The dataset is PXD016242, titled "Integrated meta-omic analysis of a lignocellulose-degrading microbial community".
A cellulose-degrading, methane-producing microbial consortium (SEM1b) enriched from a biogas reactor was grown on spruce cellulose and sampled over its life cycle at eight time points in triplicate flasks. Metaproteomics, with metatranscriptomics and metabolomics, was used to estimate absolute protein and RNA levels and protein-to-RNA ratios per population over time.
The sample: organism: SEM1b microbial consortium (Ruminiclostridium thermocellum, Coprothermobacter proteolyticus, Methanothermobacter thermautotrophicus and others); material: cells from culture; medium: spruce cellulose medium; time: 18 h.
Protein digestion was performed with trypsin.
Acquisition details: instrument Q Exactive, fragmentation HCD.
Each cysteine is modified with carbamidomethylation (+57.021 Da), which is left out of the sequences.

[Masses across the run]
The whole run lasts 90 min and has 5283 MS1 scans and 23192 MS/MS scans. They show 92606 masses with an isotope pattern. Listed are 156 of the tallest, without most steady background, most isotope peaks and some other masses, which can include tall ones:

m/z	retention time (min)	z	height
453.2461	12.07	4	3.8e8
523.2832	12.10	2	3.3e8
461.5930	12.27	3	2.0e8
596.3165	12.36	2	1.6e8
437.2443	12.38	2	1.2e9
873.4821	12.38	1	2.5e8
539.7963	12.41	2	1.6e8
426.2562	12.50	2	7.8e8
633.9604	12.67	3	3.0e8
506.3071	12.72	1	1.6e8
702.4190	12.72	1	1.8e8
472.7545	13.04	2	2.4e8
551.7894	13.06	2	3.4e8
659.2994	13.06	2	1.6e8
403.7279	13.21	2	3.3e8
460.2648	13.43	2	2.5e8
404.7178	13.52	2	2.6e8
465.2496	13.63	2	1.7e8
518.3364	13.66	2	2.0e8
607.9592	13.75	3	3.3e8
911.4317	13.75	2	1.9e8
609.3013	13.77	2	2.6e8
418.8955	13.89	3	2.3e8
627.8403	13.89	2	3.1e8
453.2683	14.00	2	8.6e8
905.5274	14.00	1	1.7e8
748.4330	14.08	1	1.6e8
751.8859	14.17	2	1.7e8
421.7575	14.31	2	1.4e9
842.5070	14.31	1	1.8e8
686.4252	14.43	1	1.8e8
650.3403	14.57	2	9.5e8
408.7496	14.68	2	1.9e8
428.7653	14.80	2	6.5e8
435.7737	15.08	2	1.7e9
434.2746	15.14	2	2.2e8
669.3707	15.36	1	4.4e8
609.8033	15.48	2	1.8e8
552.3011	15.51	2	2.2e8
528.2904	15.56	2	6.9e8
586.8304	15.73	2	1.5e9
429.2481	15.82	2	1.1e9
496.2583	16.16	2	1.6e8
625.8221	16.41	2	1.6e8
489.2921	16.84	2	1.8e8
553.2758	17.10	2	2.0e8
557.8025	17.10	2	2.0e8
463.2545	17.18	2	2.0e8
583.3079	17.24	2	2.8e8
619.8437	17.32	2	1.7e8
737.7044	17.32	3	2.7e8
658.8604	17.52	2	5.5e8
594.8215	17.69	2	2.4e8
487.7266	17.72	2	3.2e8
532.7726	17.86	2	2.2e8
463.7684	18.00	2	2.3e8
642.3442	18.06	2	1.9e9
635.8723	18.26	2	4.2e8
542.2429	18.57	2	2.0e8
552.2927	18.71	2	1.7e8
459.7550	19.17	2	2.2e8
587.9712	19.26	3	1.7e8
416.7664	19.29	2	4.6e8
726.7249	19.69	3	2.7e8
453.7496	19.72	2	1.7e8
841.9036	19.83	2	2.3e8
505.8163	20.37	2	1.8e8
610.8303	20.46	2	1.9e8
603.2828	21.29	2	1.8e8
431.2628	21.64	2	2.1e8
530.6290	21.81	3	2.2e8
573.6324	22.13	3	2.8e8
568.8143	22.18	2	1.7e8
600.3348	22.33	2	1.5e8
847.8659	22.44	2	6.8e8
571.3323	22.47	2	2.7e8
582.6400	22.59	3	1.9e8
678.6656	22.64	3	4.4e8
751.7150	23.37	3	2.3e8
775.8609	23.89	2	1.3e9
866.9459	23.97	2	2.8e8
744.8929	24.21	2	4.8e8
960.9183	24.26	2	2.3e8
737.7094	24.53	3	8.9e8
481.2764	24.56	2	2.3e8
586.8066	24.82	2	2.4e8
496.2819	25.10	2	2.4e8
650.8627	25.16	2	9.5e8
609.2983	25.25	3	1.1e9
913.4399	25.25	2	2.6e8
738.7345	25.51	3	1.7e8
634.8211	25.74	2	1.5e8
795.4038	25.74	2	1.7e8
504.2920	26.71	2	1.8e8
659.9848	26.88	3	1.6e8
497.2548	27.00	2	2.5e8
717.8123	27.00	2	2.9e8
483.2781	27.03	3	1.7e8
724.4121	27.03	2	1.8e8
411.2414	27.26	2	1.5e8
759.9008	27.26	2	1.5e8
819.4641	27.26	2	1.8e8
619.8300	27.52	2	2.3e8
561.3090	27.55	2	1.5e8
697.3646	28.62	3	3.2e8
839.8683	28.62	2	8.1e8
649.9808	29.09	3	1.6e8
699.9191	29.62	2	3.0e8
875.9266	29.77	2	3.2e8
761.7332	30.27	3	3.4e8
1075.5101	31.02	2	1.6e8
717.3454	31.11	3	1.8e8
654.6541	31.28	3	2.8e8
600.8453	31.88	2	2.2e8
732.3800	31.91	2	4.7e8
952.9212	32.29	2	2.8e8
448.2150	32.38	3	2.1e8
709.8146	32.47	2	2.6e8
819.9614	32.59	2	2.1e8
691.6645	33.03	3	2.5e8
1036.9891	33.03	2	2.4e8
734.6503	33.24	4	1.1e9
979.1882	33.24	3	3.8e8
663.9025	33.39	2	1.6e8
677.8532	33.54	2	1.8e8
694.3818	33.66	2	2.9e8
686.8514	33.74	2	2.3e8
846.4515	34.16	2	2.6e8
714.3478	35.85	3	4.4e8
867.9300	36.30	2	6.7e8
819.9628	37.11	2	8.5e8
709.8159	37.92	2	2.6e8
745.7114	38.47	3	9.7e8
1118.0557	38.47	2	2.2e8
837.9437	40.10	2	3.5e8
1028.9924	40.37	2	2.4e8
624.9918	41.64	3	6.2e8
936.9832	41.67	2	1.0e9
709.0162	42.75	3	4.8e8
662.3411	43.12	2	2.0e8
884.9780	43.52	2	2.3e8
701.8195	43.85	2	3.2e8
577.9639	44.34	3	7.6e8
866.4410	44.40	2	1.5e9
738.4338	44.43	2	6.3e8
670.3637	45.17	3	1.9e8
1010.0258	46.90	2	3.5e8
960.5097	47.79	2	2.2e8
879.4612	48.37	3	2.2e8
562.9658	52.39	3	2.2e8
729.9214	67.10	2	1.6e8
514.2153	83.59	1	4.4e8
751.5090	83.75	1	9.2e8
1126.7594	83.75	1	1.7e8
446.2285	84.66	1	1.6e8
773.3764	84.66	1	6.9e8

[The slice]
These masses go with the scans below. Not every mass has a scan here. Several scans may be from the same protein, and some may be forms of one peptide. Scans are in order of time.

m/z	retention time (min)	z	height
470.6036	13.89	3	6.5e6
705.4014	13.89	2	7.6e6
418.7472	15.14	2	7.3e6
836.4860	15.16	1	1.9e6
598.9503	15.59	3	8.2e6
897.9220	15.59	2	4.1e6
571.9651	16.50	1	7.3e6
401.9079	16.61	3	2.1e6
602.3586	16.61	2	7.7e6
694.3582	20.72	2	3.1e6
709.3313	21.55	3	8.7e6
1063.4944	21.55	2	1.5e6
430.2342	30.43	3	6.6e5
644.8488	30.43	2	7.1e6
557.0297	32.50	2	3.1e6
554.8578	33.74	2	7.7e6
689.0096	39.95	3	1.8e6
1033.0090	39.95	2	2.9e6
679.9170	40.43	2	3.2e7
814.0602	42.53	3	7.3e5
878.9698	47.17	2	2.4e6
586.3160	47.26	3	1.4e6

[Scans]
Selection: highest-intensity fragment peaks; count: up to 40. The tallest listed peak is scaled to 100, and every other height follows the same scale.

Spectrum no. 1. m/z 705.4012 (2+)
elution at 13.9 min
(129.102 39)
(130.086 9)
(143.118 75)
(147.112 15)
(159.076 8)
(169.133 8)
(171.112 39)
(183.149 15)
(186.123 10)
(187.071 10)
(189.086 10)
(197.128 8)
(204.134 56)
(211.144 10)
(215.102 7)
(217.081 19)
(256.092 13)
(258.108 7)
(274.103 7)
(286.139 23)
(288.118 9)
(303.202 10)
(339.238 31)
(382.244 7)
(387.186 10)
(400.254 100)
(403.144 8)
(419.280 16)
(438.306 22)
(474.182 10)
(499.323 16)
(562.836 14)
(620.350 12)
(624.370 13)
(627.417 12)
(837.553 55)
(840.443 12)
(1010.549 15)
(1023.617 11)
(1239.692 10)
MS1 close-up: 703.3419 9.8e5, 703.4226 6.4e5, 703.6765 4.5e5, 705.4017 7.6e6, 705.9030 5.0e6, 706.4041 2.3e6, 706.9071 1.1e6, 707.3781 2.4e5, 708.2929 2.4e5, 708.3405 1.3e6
Leading candidate: AVDTGEPIKVPVGK (confidence 99%)
Source protein: ATP synthase subunit beta (atpD, A3DIM9, Acetivibrio thermocellus)
Fragment matches:
129.102	y1-H2O+
130.086	y1-NH3+
143.118	a2+
147.112	y1+
159.076	internal-TG
169.133	internal-VP-CO
171.112	b2+
183.149	internal-PI-CO
186.123	y2-H2O+
187.071	internal-GE
189.086	internal-DT-CO
197.128	internal-VP
204.134	y2+
211.144	internal-PI
215.102	internal-VD
217.081	internal-DT
256.092	internal-DTG-H2O
274.103	internal-DTG
286.139	b3+
288.118	internal-TGE
303.202	y3+
339.238	internal-PIK
382.244	y4-H2O+
387.186	b4+
400.254	y4+
403.144	internal-DTGE
419.280	y8++
438.306	internal-PIKV
499.323	y5+
562.836	y11++
620.350	y12++
627.417	y6+
837.553	y8+
1010.549	b10+
1023.617	y10+
1239.692	y12+

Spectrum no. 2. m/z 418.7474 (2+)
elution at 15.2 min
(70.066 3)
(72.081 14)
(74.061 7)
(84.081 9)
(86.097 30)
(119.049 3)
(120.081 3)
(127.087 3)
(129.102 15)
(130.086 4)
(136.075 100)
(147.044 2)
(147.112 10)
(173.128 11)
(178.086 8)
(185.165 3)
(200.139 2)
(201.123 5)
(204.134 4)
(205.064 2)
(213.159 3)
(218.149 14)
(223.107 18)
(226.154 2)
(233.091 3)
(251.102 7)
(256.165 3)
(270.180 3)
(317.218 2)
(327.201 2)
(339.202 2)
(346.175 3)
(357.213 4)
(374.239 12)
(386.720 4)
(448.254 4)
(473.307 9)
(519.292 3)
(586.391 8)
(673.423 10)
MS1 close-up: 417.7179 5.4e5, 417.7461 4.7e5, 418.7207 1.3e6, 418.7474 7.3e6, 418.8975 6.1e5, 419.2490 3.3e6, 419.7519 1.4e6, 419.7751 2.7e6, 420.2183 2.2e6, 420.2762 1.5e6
Leading candidate: YSLVGVAK (confidence 99%)
Source protein: Phosphoglycerate kinase (pgk, B5Y8I0, Coprothermobacter proteolyticus)
Fragment matches:
72.081	immonium V
84.081	immonium K-NH3
86.097	immonium L/I
129.102	y1-H2O+
130.086	y1-NH3+
136.075	immonium Y
147.112	y1+
185.165	internal-LV-CO
200.139	y2-H2O+
201.123	y2-NH3+
213.159	internal-LV
218.149	y2+
223.107	a2+
233.091	b2-H2O+
251.102	b2+
256.165	internal-VGV
270.180	internal-LVG
317.218	y3+
327.201	internal-VGVA
346.175	b3-H2O+
357.213	y4-NH3+
374.239	y4+
473.307	y5+
586.391	y6+
673.423	y7+

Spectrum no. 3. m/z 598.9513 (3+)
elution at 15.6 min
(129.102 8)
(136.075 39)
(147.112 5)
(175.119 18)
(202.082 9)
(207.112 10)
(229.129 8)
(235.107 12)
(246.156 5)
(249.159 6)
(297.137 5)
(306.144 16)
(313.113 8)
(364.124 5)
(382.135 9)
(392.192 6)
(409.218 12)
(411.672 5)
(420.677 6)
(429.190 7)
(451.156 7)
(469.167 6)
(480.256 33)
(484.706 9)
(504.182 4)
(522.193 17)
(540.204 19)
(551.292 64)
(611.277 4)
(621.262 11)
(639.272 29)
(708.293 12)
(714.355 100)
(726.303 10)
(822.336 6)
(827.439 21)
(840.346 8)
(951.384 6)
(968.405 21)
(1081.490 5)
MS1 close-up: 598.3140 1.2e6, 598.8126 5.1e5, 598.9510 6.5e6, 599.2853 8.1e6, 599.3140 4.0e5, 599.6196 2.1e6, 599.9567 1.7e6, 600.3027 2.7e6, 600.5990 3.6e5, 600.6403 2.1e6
Leading candidate: EDHSAVSNQLYAAYAR (confidence 99%)
Source protein: V-type ATP synthase beta chain (atpB, B5Y8B6, Coprothermobacter proteolyticus)
Fragment matches:
136.075	immonium Y
175.119	y1+
202.082	internal-SN
207.112	internal-YA-CO
229.129	y2-NH3+
235.107	internal-YA
246.156	y2+
306.144	internal-YAA
364.124	b3-H2O+
382.135	b3+
392.192	y3-NH3+
409.218	y3+
411.672	b8-H2O++
420.677	b8++
451.156	b4-H2O+
469.167	b4+
480.256	y4+
484.706	b9++
522.193	b5-H2O+
540.204	b5+
551.292	y5+
611.277	a6+
621.262	b6-H2O+
639.272	b6+
708.293	b7-H2O+
714.355	y6+
726.303	b7+
822.336	b8-H2O+
827.439	y7+
840.346	b8+
951.384	b9-NH3+
968.405	b9+
1081.490	b10+

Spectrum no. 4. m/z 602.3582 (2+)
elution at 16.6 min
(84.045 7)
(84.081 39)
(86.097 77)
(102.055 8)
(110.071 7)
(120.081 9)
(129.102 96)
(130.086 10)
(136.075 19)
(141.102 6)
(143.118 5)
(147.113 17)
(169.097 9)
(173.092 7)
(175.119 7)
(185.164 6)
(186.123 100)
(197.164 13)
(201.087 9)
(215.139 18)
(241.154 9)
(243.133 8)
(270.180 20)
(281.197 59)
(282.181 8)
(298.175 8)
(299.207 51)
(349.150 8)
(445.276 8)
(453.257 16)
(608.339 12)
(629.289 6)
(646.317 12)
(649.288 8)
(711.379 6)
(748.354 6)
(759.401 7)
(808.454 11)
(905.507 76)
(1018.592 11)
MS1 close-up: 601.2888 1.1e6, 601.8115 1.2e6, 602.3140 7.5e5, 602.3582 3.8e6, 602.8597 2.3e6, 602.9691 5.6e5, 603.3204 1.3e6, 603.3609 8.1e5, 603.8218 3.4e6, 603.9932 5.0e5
Leading candidate: GKLPSIYNAIK (confidence 99%)
Source protein: ATP synthase subunit beta (atpD, A3DIM9, Acetivibrio thermocellus)
Fragment matches:
84.081	immonium K-NH3
86.097	immonium L/I
129.102	y1-H2O+
130.086	y1-NH3+
136.075	immonium Y
147.113	y1+
169.097	b2-NH3+
186.123	b2+
281.197	b3-H2O+
282.181	b3-NH3+
298.175	internal-LPS
299.207	b3+
349.150	internal-YNA
445.276	y4+
453.257	y8++
608.339	y5+
646.317	internal-PSIYNA
808.454	y7+
905.507	y8+
1018.592	y9+

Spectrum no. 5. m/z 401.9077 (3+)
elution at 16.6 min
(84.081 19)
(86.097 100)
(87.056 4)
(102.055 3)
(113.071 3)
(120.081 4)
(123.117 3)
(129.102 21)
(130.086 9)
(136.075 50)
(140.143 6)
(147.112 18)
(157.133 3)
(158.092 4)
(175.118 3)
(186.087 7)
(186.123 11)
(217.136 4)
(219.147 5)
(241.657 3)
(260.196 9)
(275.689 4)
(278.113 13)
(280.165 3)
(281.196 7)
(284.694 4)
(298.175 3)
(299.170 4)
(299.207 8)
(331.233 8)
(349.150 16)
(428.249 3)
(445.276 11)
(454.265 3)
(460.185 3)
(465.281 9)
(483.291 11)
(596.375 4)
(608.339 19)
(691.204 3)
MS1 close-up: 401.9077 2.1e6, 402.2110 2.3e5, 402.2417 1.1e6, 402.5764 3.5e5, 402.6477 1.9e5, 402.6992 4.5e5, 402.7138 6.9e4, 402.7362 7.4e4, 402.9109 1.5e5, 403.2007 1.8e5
Same neutral mass as scan 4, in a different charge state and at about the same time. Shared peaks include that scan's b2+, b3+, y1+, y4+ and y5+.
Leading candidate: GKLPSIYNAIK (confidence 99%)
Source protein: ATP synthase subunit beta (atpD, A3DIM9, Acetivibrio thermocellus)
Fragment matches:
84.081	immonium K-NH3
86.097	immonium L/I
87.056	immonium N
129.102	y1-H2O+
130.086	y1-NH3+
136.075	immonium Y
147.112	y1+
158.092	internal-NA-CO
186.087	internal-NA
186.123	b2+
260.196	y2+
278.113	internal-YN
280.165	internal-LPS-H2O
281.196	b3-H2O+
298.175	internal-LPS
299.170	internal-NAI
299.207	b3+
331.233	y3+
349.150	internal-YNA
428.249	y4-NH3+
445.276	y4+
465.281	b5-H2O+
483.291	b5+
596.375	b6+
608.339	y5+

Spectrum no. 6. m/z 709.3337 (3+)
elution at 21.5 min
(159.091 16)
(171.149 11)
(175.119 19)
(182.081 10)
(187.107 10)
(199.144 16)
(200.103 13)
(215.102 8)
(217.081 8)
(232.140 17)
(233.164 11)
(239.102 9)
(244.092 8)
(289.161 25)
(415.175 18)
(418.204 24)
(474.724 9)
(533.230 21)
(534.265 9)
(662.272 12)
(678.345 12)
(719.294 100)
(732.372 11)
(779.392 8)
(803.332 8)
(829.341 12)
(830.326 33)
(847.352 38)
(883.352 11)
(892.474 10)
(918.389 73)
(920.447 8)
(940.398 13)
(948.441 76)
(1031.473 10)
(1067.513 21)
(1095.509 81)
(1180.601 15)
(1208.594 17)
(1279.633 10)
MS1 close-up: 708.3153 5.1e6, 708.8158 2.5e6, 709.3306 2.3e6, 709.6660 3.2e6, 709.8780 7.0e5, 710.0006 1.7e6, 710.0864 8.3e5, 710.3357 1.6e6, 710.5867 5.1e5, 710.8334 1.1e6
Leading candidate: FADRLESEFIAQGEDENR (confidence 99%)
Source protein: V-type ATP synthase beta chain (atpB, B5Y8B6, Coprothermobacter proteolyticus)
Fragment matches:
175.119	y1+
200.103	internal-AQ
217.081	internal-ES
244.092	internal-EN
289.161	y2+
415.175	y7-H2O++
418.204	y3+
474.724	b8++
533.230	y4+
662.272	y5+
719.294	y6+
732.372	b6+
829.341	y7-H2O+
830.326	y7-NH3+
847.352	y7+
918.389	y8+
920.447	a8+
948.441	b8+
1031.473	y9+
1067.513	a9+
1095.509	b9+
1180.601	a10+
1208.594	b10+
1279.633	b11+

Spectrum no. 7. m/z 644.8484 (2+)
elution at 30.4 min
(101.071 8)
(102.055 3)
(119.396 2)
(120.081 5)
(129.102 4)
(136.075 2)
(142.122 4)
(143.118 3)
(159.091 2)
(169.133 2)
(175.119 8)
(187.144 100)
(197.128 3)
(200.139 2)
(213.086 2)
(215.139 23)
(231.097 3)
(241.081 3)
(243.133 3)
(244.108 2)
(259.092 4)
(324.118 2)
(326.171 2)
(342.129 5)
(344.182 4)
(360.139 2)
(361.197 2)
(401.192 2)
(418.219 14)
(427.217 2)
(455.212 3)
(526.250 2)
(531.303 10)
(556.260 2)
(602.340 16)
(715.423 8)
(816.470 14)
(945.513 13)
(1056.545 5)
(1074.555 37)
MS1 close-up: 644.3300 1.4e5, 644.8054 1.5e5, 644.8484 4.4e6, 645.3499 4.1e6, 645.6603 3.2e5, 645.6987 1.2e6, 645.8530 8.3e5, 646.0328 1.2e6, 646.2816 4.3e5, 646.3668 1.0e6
Leading candidate: TIEETLAIGWR (confidence 99%)
Source protein: V-type ATP synthase beta chain (atpB, B5Y8B6, Coprothermobacter proteolyticus)
Fragment matches:
102.055	immonium E
159.091	immonium W
175.119	y1+
187.144	a2+
197.128	b2-H2O+
213.086	internal-ET-H2O
215.139	b2+
231.097	internal-ET
241.081	internal-EE-H2O
243.133	internal-IE
244.108	internal-GW
259.092	internal-EE
326.171	b3-H2O+
342.129	internal-EET-H2O
344.182	b3+
360.139	internal-EET
361.197	y2+
401.192	y3-NH3+
418.219	y3+
455.212	b4-H2O+
531.303	y4+
556.260	b5-H2O+
602.340	y5+
715.423	y6+
816.470	y7+
945.513	y8+
1056.545	y9-H2O+
1074.555	y9+

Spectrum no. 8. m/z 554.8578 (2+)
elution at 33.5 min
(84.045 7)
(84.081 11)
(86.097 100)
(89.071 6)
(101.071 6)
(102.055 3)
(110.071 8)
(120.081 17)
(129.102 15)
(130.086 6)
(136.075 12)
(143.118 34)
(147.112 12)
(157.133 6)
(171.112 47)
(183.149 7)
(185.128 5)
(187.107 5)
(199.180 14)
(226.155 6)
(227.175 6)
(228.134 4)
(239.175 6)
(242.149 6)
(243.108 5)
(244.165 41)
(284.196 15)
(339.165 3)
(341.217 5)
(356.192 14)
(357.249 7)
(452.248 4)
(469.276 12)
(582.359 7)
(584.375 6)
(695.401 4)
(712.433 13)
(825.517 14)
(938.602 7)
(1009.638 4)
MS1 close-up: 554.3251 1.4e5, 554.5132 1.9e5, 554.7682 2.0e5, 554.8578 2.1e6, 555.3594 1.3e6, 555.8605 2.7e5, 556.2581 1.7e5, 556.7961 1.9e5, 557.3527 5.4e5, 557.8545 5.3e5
Leading candidate: VALLQNLLPK (confidence 99%)
Source protein: Phosphoglycerate kinase (pgk, B5Y8I0, Coprothermobacter proteolyticus)
Fragment matches:
84.045	immonium Q-NH3
84.081	immonium K-NH3
86.097	immonium L/I
101.071	immonium Q
129.102	y1-H2O+
130.086	y1-NH3+
143.118	a2+
147.112	y1+
157.133	internal-AL-CO
171.112	b2+
185.128	internal-AL
199.180	internal-LL-CO
226.155	y2-H2O+
227.175	internal-LL
228.134	internal-NL
242.149	internal-LQ
243.108	internal-QN
244.165	y2+
284.196	b3+
341.217	internal-NLL
356.192	internal-LQN
357.249	y3+
469.276	internal-LLQN
584.375	y5+
695.401	y6-NH3+
712.433	y6+
825.517	y7+
938.602	y8+
1009.638	y9+

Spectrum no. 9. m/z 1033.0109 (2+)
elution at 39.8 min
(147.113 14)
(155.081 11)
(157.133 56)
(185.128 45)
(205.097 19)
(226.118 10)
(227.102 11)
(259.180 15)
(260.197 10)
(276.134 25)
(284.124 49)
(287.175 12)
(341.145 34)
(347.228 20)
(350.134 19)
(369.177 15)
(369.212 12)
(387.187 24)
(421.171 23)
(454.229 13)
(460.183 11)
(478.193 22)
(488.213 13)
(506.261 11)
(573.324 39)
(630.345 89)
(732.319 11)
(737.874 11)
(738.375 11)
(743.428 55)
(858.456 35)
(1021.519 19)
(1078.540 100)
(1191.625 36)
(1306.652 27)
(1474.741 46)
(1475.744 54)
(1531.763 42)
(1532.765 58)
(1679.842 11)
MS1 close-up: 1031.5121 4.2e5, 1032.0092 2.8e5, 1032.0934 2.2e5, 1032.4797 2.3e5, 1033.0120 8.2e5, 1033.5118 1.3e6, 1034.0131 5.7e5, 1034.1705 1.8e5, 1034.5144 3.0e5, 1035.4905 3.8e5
Leading candidate: AISDFGPADIGYDIGPESIK (confidence 99%)
Source protein: Phosphoglycerate kinase (pgk, B5Y8I0, Coprothermobacter proteolyticus)
Fragment matches:
147.113	y1+
155.081	internal-GP
157.133	a2+
185.128	b2+
205.097	internal-FG
226.118	internal-GPA
227.102	internal-PE
260.197	y2+
284.124	internal-PAD
341.145	internal-GPAD
347.228	y3+
350.134	internal-SDF
369.177	b4-H2O+
387.187	b4+
454.229	internal-PADIG
573.324	y5+
630.345	y6+
737.874	y14++
738.375	y14++ isotope
743.428	y7+
858.456	y8+
1021.519	y9+
1078.540	y10+
1191.625	y11+
1306.652	y12+
1474.741	y14+
1475.744	y14+ isotope
1531.763	y15+
1532.765	y15+ isotope

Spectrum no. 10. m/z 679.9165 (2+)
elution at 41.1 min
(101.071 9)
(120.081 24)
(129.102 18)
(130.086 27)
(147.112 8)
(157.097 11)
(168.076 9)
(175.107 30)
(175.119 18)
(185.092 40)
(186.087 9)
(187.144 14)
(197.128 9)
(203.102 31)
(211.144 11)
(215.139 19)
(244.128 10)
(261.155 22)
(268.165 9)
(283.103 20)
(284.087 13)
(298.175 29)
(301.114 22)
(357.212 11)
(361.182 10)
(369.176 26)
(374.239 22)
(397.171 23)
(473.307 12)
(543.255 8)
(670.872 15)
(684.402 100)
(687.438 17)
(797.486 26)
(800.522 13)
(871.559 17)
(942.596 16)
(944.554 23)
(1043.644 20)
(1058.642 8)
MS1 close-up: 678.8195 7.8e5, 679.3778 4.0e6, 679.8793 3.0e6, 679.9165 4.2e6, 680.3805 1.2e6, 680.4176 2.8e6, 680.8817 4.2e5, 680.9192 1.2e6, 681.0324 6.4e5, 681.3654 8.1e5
Leading candidate: no peptide assigned
Several fragments fit a peptide of similar m/z: QGDLFIPLIGER (2+), giving y1+ 175.119, b2+ 186.087, b3+ 301.114, y3+ 361.182, y6+ 684.402, y7+ 797.486, y8+ 944.554

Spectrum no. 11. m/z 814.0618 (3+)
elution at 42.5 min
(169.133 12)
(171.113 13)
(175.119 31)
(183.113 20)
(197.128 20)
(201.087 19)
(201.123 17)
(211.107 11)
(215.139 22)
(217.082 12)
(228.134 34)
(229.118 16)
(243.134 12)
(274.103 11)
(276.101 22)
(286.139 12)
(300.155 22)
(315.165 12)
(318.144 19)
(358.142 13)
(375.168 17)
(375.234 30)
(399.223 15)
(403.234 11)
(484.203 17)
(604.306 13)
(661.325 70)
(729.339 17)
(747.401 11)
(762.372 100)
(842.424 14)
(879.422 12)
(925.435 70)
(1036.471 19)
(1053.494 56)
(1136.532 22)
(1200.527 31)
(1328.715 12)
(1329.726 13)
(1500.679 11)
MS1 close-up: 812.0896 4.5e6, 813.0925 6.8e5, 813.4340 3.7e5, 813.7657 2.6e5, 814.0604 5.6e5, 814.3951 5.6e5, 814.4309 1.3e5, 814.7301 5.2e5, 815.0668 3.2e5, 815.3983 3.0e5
Leading candidate: INSEGIDIVAEVM(ox)QYTGNDTVR (confidence 99%)
Source protein: ATP synthase subunit beta (atpD, A3DIM9, Acetivibrio thermocellus)
Fragment matches:
171.113	internal-GI
175.119	y1+
183.113	internal-TV-H2O
201.087	internal-AE
201.123	internal-TV
211.107	b2-NH3+
217.082	internal-SE
228.134	b2+
229.118	internal-ID
274.103	internal-SEG
276.101	internal-M(ox)Q
286.139	internal-GID
300.155	internal-EGI
315.165	b3+
375.168	internal-VM(ox)Q
375.234	y3+
399.223	internal-GIDI
484.203	b5-NH3+
604.306	y5+
661.325	y6+
729.339	b7+
762.372	y7+
842.424	b8+
925.435	y8+
1036.471	y9-NH3+
1053.494	y9+
1136.532	y10-CH4SO+
1200.527	y10+

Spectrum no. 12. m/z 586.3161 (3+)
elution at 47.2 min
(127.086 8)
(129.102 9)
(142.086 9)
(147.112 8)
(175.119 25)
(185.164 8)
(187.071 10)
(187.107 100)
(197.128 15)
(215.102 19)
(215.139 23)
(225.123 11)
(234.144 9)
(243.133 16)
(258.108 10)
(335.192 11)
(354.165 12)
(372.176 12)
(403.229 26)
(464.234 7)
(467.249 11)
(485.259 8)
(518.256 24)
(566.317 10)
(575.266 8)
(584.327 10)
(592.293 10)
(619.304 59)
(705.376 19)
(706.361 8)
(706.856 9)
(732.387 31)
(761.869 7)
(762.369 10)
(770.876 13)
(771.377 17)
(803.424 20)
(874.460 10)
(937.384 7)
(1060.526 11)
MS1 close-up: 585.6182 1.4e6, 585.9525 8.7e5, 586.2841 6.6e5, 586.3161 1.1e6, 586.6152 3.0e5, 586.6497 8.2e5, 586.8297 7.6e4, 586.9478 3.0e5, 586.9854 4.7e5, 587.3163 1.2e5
Leading candidate: ELEIVLGEAALTDLDR (confidence 99%)
Source protein: V-type ATP synthase beta chain (atpB, B5Y8B6, Coprothermobacter proteolyticus)
Fragment matches:
175.119	y1+
187.071	internal-GE
215.139	a2+
225.123	b2-H2O+
243.133	b2+
258.108	internal-GEA
354.165	b3-H2O+
372.176	b3+
403.229	y3+
467.249	b4-H2O+
485.259	b4+
518.256	y4+
566.317	b5-H2O+
584.327	b5+
619.304	y5+
732.387	y6+
803.424	y7+
874.460	y8+
1060.526	y10+

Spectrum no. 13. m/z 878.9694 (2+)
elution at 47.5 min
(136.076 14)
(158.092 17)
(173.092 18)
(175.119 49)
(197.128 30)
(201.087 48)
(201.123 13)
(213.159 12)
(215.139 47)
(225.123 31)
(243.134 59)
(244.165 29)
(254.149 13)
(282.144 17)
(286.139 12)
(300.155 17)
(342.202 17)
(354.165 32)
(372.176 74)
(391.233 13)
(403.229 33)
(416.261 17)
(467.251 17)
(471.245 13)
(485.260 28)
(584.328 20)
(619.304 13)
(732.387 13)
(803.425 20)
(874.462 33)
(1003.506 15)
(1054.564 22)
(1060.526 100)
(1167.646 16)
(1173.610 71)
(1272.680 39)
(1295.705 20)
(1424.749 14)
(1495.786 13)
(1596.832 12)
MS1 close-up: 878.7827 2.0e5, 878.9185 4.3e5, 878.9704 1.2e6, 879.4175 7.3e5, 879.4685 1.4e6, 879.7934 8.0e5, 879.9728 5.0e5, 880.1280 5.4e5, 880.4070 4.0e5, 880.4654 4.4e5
Same neutral mass as scan 12, at another charge and at about the same time. Recurring here: that scan's b5+, y1+, y3+, y5+, y6+, y7+, y8+ and y10+.
Leading candidate: ELEIVLGEAALTDLDR (confidence 99%)
Source protein: V-type ATP synthase beta chain (atpB, B5Y8B6, Coprothermobacter proteolyticus)
Fragment matches:
158.092	y1-NH3+
173.092	internal-EA-CO
175.119	y1+
201.087	internal-EA
213.159	internal-IV
215.139	a2+
225.123	b2-H2O+
243.134	b2+
282.144	internal-LGE-H2O
300.155	internal-LGE
342.202	internal-EIV
354.165	b3-H2O+
372.176	b3+
403.229	y3+
467.251	b4-H2O+
485.260	b4+
584.328	b5+
619.304	y5+
732.387	y6+
803.425	y7+
874.462	y8+
1003.506	y9+
1060.526	y10+
1173.610	y11+
1272.680	y12+

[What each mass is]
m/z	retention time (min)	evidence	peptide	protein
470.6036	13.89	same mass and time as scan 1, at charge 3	AVDTGEPIKVPVGK	atpD
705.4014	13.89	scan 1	AVDTGEPIKVPVGK	atpD
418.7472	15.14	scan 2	YSLVGVAK	pgk
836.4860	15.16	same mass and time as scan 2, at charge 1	YSLVGVAK	pgk
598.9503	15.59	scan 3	EDHSAVSNQLYAAYAR	atpB
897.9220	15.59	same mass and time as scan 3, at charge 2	EDHSAVSNQLYAAYAR	atpB
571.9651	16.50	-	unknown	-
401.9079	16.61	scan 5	GKLPSIYNAIK	atpD
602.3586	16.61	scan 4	GKLPSIYNAIK	atpD
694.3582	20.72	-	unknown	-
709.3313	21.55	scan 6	FADRLESEFIAQGEDENR	atpB
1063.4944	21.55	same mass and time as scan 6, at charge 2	FADRLESEFIAQGEDENR	atpB
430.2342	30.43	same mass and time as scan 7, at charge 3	TIEETLAIGWR	atpB
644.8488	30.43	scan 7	TIEETLAIGWR	atpB
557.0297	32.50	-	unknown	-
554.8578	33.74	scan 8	VALLQNLLPK	pgk
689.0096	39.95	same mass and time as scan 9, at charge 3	AISDFGPADIGYDIGPESIK	pgk
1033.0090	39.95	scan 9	AISDFGPADIGYDIGPESIK	pgk
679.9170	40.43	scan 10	unknown	-
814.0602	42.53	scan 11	INSEGIDIVAEVM(ox)QYTGNDTVR	atpD
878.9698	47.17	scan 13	ELEIVLGEAALTDLDR	atpB
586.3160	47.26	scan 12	ELEIVLGEAALTDLDR	atpB

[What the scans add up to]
- Scans 1, 4, 5 and 11: 3 peptides of ATP synthase subunit beta (atpD, A3DIM9, Acetivibrio thermocellus). These scans cover residues 24-56 and 72-85 of its 464 residues.
- Scans 2, 8 and 9: 3 peptides of Phosphoglycerate kinase (pgk, B5Y8I0, Coprothermobacter proteolyticus). These scans cover residues 72-79, 203-212 and 281-300 of its 393 residues.
- Scans 3, 6, 7, 12 and 13: 4 peptides of V-type ATP synthase beta chain (atpB, B5Y8B6, Coprothermobacter proteolyticus). These scans cover residues 362-377, 383-398 and 403-431 of its 458 residues.